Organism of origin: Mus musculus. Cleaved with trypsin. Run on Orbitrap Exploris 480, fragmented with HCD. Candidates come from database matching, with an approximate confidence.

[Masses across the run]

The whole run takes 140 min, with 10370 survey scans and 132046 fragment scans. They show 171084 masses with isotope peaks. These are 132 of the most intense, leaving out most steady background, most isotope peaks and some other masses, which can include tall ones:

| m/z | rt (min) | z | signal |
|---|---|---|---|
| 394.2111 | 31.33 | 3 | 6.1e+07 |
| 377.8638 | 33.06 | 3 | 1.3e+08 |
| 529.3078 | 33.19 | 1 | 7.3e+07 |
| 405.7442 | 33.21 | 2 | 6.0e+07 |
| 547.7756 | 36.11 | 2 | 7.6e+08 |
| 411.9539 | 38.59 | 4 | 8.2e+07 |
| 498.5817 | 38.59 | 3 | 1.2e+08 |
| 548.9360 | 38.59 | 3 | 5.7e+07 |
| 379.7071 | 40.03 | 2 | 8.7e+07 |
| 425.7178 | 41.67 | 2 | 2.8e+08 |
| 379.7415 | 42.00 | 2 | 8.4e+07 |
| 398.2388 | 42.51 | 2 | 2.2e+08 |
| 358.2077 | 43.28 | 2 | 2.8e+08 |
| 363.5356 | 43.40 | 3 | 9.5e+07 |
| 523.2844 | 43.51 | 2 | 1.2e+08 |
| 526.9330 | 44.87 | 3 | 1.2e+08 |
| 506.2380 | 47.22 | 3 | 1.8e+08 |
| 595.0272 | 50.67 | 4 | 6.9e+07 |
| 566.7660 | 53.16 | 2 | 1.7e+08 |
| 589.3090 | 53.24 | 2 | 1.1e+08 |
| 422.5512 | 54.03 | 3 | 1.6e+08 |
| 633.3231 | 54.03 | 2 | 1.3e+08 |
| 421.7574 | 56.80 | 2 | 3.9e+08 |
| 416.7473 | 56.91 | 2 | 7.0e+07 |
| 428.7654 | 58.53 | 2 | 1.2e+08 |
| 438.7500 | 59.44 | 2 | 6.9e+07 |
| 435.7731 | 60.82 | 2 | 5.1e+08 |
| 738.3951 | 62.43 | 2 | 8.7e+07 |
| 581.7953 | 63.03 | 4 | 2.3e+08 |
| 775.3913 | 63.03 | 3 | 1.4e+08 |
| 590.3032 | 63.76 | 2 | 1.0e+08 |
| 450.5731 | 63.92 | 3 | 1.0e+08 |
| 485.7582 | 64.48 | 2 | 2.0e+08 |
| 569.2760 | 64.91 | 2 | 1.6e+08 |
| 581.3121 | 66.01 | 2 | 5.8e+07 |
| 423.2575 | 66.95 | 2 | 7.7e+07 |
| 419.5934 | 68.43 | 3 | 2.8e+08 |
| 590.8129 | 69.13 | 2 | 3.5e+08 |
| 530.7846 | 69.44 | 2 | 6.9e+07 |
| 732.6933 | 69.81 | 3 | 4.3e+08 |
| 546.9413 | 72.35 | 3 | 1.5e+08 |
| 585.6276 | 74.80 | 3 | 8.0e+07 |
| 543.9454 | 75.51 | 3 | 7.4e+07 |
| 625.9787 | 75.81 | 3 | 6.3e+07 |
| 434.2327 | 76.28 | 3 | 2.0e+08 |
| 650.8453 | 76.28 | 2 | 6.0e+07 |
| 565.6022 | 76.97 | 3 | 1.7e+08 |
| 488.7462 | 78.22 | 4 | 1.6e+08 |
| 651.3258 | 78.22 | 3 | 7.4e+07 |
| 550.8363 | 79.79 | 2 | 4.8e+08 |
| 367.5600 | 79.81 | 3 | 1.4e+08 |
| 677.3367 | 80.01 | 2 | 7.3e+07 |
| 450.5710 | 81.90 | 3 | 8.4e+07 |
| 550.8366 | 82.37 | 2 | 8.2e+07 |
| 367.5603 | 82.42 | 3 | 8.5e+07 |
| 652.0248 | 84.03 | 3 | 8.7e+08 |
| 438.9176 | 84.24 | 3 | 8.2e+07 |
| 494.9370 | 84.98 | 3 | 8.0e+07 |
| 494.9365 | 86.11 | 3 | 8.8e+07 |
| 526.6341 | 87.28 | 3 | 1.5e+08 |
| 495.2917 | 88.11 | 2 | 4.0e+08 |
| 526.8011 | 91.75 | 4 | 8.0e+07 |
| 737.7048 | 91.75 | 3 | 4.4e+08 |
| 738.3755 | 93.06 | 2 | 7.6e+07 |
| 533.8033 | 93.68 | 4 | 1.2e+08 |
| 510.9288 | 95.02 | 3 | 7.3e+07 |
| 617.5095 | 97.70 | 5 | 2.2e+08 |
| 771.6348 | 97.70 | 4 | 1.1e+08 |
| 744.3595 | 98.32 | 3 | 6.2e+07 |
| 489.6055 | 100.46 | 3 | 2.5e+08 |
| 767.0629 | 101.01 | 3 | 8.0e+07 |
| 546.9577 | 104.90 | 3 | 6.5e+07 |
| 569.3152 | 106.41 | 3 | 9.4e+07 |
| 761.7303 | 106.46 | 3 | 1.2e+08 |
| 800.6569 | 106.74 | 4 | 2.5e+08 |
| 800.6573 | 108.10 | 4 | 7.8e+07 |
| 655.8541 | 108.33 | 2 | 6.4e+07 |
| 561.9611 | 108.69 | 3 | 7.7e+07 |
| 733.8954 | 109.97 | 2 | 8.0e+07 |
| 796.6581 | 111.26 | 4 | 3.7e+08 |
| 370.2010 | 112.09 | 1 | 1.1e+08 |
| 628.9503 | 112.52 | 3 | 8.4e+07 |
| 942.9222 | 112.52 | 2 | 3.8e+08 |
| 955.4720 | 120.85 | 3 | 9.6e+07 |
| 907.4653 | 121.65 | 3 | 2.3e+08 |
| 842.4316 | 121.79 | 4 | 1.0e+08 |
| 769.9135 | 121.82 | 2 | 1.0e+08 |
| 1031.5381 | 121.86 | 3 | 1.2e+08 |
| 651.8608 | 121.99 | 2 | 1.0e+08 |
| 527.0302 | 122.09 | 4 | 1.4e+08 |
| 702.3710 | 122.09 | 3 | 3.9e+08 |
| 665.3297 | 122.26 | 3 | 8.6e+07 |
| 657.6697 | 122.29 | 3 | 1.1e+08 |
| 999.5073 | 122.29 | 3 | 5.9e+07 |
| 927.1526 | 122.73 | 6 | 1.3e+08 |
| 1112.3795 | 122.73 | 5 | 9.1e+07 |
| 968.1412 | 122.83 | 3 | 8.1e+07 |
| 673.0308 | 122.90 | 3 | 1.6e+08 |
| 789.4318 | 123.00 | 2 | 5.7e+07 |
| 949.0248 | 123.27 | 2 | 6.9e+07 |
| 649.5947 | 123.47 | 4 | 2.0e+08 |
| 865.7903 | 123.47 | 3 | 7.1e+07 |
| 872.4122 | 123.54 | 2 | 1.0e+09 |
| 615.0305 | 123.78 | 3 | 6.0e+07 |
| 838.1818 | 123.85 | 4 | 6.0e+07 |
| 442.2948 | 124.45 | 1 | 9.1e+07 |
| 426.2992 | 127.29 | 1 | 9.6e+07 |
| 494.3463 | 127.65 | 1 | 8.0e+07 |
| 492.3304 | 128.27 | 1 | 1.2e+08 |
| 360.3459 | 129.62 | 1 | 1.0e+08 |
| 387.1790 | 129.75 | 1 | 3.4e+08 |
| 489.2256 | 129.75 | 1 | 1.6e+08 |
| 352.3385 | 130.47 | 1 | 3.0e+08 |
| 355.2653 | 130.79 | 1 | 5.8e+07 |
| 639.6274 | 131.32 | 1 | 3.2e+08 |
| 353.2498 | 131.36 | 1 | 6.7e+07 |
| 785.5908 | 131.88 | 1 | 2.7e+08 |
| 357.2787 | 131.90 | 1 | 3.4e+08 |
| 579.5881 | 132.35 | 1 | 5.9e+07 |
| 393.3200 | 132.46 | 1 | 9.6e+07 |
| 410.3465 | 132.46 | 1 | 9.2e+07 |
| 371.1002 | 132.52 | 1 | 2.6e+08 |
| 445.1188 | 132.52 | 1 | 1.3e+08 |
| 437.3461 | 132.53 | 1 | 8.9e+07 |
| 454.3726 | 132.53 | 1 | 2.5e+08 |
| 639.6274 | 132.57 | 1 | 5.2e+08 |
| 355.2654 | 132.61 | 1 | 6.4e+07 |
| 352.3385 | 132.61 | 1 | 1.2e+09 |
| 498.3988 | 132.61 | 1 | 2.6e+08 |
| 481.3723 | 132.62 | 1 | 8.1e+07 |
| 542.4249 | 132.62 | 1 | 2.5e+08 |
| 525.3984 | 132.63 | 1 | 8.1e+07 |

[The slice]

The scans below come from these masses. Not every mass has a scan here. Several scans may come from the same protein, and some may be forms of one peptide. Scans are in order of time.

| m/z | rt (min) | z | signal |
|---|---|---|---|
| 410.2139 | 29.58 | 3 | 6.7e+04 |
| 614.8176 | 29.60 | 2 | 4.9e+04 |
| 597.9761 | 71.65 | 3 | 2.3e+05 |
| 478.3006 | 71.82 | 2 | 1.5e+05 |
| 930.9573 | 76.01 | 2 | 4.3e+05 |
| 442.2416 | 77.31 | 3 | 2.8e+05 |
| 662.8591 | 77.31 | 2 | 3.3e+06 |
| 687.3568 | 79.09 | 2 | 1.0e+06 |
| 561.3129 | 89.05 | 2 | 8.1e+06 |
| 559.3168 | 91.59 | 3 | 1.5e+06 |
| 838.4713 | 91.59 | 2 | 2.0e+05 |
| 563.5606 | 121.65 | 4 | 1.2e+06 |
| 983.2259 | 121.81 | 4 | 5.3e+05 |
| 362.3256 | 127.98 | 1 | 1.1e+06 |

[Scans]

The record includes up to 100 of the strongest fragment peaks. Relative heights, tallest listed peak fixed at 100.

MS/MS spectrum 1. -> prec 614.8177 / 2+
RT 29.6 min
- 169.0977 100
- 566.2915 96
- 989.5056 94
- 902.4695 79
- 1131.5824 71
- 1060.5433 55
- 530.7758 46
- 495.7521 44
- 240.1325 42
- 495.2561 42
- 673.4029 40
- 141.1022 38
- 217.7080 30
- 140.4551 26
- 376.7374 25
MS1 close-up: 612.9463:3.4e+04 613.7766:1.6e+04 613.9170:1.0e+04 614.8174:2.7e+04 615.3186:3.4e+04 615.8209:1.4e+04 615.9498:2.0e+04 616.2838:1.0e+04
Ranking:
  PAASGGDKEAVAR (prob. 0.90)
From: Neurabin-2 (Ppp1r9b, Q6R891)
Identified fragments: a2 (141.1022), b2 (169.0977), b3 (240.1325), y10++ (495.2561), y11++ (530.7758), y12++ (566.2915), y6 (673.4029), y9 (902.4695), y10 (989.5056), y11 (1060.5433), y12 (1131.5824)

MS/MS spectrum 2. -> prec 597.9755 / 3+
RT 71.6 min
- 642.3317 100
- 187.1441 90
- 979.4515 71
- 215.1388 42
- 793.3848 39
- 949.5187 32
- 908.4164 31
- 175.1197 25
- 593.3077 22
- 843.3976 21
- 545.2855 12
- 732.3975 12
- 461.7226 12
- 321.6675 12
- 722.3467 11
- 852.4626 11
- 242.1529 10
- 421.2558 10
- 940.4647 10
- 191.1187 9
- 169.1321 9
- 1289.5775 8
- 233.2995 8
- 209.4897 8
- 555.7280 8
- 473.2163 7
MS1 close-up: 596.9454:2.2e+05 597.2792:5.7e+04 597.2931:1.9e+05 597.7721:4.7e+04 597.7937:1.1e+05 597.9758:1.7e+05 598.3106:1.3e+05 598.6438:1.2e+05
Ranking:
  AGLTFSHEPPLPQNQR (prob. 0.90)
From: Protein MON2 homolog (Mon2, Q80TL7)
Identified fragments: y1 (175.1197), b3 (242.1529), y5++ (321.6675), b9-H2O++ (461.7226), internal-TFSH (473.2163), y4 (545.2855), y5 (642.3317), b8 (843.3976), y7 (852.4626), b9 (940.4647), y8 (949.5187)
Likely interfering peptide: TLADAEGDVFR, 2+, precursor 597.29. Ions: b2 (215.1388), y3 (421.2558), y5 (593.3077), y6 (722.3467), y7 (793.3848), y8 (908.4164), y9 (979.4515)

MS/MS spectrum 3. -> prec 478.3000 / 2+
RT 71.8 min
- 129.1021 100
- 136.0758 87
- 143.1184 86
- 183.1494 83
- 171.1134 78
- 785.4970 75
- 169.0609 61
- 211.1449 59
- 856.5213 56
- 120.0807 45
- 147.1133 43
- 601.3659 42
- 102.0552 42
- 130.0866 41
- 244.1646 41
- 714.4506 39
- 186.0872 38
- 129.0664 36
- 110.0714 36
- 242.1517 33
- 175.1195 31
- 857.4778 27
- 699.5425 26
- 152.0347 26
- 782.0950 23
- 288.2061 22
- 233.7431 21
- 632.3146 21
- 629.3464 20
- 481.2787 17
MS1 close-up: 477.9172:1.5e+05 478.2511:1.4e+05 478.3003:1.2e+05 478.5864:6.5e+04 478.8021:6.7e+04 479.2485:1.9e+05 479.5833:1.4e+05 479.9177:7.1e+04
Ranking:
  VAALQNLVK (prob. 0.90)
From: Importin subunit beta-1 (Kpnb1, P70168)
Identified fragments: y1-H2O (129.1021), y1-NH3 (130.0866), a2 (143.1184), y1 (147.1133), b2 (171.1134), b3 (242.1517), y5 (601.3659), y6 (714.4506), y7 (785.4970), y8 (856.5213)

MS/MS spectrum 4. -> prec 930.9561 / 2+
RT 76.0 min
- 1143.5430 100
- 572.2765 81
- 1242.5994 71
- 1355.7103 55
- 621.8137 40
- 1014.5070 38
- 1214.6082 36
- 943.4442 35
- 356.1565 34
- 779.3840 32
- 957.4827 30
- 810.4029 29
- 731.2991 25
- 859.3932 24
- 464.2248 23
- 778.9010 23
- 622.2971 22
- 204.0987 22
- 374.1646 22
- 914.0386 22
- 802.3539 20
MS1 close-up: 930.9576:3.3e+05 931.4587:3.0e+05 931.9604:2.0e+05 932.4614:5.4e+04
Ranking:
  VGGAKPAGGDFGEVLNSTAN (prob. 0.90)
From: Tumor protein D52 (Tpd52, Q62393)
Identified fragments: y2 (204.0987), y4-H2O (374.1646), b13++ (572.2765), b14++ (621.8137), b17++ (778.9010), b10 (810.4029), b11 (957.4827), b12 (1014.5070), b13 (1143.5430), b14 (1242.5994), b15 (1355.7103)

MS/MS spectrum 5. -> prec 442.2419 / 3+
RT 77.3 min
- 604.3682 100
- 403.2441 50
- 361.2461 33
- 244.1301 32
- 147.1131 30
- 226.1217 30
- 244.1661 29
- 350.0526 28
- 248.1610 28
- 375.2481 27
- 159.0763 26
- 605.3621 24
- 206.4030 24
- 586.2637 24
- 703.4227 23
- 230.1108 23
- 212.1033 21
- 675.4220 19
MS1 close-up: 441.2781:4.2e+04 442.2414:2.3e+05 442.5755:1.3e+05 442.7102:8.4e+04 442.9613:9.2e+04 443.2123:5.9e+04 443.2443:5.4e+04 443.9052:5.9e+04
Ranking:
  ASAAFSSVGSVITK (prob. 0.99)
From: Tumor protein D52 (Tpd52, Q62393)
Identified fragments: y1 (147.1131), b2 (159.0763), b3-H2O (212.1033), b3 (230.1108), internal-SVG (244.1301), y2 (248.1610), y3 (361.2461), y6 (604.3682)

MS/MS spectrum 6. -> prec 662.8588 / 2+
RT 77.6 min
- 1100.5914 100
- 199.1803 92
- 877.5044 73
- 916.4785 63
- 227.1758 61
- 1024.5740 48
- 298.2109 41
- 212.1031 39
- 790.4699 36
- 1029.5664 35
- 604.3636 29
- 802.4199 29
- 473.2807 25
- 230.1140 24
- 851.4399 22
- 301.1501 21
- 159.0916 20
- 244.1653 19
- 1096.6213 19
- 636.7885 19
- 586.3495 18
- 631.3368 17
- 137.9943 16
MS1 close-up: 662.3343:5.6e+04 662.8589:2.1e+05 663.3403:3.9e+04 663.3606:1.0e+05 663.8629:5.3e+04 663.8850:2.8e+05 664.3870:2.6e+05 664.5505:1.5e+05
Ranking:
  ASAAFSSVGSVITK (prob. 0.90)
From: Tumor protein D52 (Tpd52, Q62393)
Identified fragments: b3-H2O (212.1031), b3 (230.1140), b4 (301.1501), y6-H2O (586.3495), y6 (604.3636), y8 (790.4699), y9 (877.5044), y10 (1024.5740)

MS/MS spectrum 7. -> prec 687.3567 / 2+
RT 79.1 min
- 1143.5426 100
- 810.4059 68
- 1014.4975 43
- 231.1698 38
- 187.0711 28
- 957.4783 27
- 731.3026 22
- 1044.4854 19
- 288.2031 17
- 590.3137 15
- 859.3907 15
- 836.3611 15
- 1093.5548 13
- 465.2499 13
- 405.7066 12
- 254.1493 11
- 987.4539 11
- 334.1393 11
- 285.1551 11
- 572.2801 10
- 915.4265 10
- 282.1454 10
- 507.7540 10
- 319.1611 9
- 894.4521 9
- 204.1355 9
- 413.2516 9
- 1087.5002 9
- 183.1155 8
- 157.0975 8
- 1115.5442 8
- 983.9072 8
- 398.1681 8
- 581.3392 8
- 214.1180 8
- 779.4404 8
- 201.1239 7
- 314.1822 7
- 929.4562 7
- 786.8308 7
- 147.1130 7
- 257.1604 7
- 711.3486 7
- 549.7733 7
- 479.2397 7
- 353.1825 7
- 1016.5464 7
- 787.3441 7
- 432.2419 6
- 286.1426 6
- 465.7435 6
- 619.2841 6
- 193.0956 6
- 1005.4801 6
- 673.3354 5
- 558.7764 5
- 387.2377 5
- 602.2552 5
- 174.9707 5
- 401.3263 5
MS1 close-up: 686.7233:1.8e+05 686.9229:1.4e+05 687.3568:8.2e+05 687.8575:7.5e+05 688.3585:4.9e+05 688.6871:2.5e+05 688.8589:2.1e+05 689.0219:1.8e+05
Against scan 4, the neutral mass is about 487.20 Da lighter. Recurring here: that scan's b10, b11, b12, b13 and b13++.
Ranking:
  VGGAKPAGGDFGEVL (prob. 0.99)
From: Tumor protein D52 (Tpd52, Q62393)
Identified fragments: b2 (157.0975), internal-GE (187.0711), b3 (214.1180), y2 (231.1698), a4 (257.1604), b4 (285.1551), internal-GGAK (314.1822), internal-FGE (334.1393), internal-PAGGD (398.1681), b10++ (405.7066), b5 (413.2516), b11++ (479.2397), b12++ (507.7540), b13++ (572.2801), b7 (581.3392), b10 (810.4059), b11 (957.4783), b12 (1014.4975), a13 (1115.5442), b13 (1143.5426)

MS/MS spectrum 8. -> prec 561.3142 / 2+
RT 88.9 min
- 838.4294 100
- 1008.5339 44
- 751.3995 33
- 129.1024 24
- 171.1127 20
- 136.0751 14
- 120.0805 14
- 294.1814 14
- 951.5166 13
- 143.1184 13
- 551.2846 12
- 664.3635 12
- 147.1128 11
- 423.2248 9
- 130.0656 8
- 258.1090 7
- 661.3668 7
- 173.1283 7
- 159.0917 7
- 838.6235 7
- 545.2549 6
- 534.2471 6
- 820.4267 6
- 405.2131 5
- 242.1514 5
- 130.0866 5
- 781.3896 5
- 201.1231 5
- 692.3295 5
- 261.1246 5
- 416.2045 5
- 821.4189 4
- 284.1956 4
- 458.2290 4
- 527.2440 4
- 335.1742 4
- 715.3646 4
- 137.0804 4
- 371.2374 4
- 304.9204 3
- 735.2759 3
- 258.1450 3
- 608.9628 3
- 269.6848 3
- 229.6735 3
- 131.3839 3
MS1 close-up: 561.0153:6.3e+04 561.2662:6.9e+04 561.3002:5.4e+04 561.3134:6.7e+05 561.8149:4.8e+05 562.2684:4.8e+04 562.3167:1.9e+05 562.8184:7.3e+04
Ranking:
  LGISSLQEFK (prob. 0.99)
From: Tumor protein D52 (Tpd52, Q62393)
Identified fragments: imm F (120.0805), y1-H2O (129.1024), y1-NH3 (130.0866), a2 (143.1184), y1 (147.1128), b2 (171.1127), internal-IS-CO (173.1283), internal-IS (201.1231), internal-LQ (242.1514), internal-QE (258.1090), internal-GIS (258.1450), b3 (284.1956), y2 (294.1814), y3-H2O (405.2131), y3 (423.2248), y4 (551.2846), y5 (664.3635), y6 (751.3995), y7-H2O (820.4267), y7 (838.4294), y8 (951.5166), y9 (1008.5339)

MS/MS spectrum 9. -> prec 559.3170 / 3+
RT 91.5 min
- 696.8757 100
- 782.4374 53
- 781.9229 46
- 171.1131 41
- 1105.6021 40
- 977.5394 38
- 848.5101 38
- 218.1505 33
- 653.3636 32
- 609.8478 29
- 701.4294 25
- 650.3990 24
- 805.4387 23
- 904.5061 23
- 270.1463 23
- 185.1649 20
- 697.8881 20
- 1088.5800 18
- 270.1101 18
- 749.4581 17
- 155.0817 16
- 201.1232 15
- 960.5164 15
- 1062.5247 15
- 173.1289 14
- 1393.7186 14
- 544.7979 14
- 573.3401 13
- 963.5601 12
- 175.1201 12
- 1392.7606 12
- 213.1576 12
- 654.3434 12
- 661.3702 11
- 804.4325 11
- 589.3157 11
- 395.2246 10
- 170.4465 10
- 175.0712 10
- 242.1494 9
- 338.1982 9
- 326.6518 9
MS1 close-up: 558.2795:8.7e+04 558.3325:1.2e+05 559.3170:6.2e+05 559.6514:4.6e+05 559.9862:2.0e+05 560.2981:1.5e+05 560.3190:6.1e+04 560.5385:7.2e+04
Relative to scan 8, this peptide measures about 554.32 Da heavier. The peaks in common include that scan's b2. Moved by the same mass: that scan's y1 to 701.4294 (y6 here), y2 to 848.5101 (y7 here), y3 to 977.5394 (y8 here), y4 to 1105.6021 (y9 here), y7 to 1392.7606 (y12 here).
Ranking:
  LGISSLQEFKQNIAK (prob. 0.99)
From: Tumor protein D52 (Tpd52, Q62393)
Identified fragments: b2 (171.1131), internal-SS (175.0712), y2-NH3 (201.1232), y2 (218.1505), internal-LQ (242.1494), y9-NH3++ (544.7979), y5 (573.3401), y10++ (609.8478), y11++ (653.3636), y12++ (696.8757), y6 (701.4294), y14++ (781.9229), y7 (848.5101), y8-NH3 (960.5164), y8 (977.5394), y9-NH3 (1088.5800), y9 (1105.6021), y12 (1392.7606)

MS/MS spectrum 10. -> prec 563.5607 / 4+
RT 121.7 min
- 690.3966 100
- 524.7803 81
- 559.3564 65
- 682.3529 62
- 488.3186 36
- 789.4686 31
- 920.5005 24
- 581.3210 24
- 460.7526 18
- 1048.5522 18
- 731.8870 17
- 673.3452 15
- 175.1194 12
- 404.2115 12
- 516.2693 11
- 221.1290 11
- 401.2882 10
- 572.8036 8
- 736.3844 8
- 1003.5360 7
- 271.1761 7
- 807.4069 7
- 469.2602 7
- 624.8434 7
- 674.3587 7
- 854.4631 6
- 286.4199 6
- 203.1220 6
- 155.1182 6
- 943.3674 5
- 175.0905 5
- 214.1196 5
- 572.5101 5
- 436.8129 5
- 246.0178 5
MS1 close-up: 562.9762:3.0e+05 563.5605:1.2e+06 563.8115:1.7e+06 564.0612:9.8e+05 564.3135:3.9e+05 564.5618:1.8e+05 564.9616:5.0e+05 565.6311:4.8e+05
Ranking:
  KVQHQDALQISDVVMASLLR (prob. 0.99)
From: Importin subunit beta-1 (Kpnb1, P70168)
Identified fragments: y1 (175.1194), y2-NH3 (271.1761), y3 (401.2882), b7++ (404.2115), b8++ (460.7526), y4 (488.3186), b9-NH3++ (516.2693), b9++ (524.7803), y5 (559.3564), b10-NH3++ (572.8036), b10++ (581.3210), b11++ (624.8434), b12-H2O++ (673.3452), b12++ (682.3529), y6 (690.3966), b13++ (731.8870), b6 (736.3844), y7 (789.4686), b7 (807.4069), b8 (920.5005), y18-H2O++ (1003.5360), b9 (1048.5522)

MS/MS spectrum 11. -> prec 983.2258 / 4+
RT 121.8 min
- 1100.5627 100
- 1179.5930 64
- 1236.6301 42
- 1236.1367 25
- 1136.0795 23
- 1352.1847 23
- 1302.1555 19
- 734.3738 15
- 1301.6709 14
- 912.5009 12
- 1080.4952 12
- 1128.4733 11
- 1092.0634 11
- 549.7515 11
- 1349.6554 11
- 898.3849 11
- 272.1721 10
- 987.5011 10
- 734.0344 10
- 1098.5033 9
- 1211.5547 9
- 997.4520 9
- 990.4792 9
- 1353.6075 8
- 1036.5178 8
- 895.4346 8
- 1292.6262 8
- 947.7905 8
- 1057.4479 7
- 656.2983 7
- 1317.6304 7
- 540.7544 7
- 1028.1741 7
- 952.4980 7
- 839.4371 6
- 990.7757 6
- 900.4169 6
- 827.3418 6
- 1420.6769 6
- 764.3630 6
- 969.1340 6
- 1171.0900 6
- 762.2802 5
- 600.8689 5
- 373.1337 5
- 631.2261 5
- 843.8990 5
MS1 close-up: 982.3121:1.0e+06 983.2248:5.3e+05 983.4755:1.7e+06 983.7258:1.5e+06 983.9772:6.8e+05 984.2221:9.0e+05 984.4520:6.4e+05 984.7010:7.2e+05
Ranking:
  TEPVAEEGEDAVTMLSAPEALTEEEQEELRRELTK (prob. 0.90)
From: Tumor protein D52 (Tpd52, Q62393)
Identified fragments: internal-GEDA (373.1337), y18+++ (734.0344), y18+++ 13C (734.3738), y16++ (987.5011), b10 (1057.4479), y18++ (1100.5627), b11 (1128.4733), y19++ (1136.0795), y20-NH3++ (1171.0900), y20++ (1179.5930), y21++ (1236.1367), y21++ 13C (1236.6301), y22++ (1301.6709), y23++ (1352.1847)

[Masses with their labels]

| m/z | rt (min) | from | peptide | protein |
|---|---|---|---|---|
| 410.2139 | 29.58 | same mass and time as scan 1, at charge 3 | PAASGGDKEAVAR | Ppp1r9b |
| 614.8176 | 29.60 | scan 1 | PAASGGDKEAVAR | Ppp1r9b |
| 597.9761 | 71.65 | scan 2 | AGLTFSHEPPLPQNQR | Mon2 |
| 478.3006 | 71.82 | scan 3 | VAALQNLVK | Kpnb1 |
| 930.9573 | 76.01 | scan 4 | VGGAKPAGGDFGEVLNSTAN | Tpd52 |
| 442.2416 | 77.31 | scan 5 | ASAAFSSVGSVITK | Tpd52 |
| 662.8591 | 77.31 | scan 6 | ASAAFSSVGSVITK | Tpd52 |
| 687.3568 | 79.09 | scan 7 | VGGAKPAGGDFGEVL | Tpd52 |
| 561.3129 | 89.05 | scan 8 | LGISSLQEFK | Tpd52 |
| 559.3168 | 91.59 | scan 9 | LGISSLQEFKQNIAK | Tpd52 |
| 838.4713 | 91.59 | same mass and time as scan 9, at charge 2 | LGISSLQEFKQNIAK | Tpd52 |
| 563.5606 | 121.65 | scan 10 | KVQHQDALQISDVVMASLLR | Kpnb1 |
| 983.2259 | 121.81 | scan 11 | TEPVAEEGEDAVTMLSAPEALTEEEQEELRRELTK | Tpd52 |
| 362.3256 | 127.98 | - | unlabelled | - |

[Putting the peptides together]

- Scans 3 and 10: 2 peptides of Importin subunit beta-1 (Kpnb1, P70168). These scans cover residues 235-243 and 594-613 of its 876 residues.
- Scans 4, 5, 6, 7, 8, 9 and 11: 6 peptides of Tumor protein D52 (Tpd52, Q62393). These scans cover residues 50-84, 110-124, 149-162 and 187-206 of its 224 residues.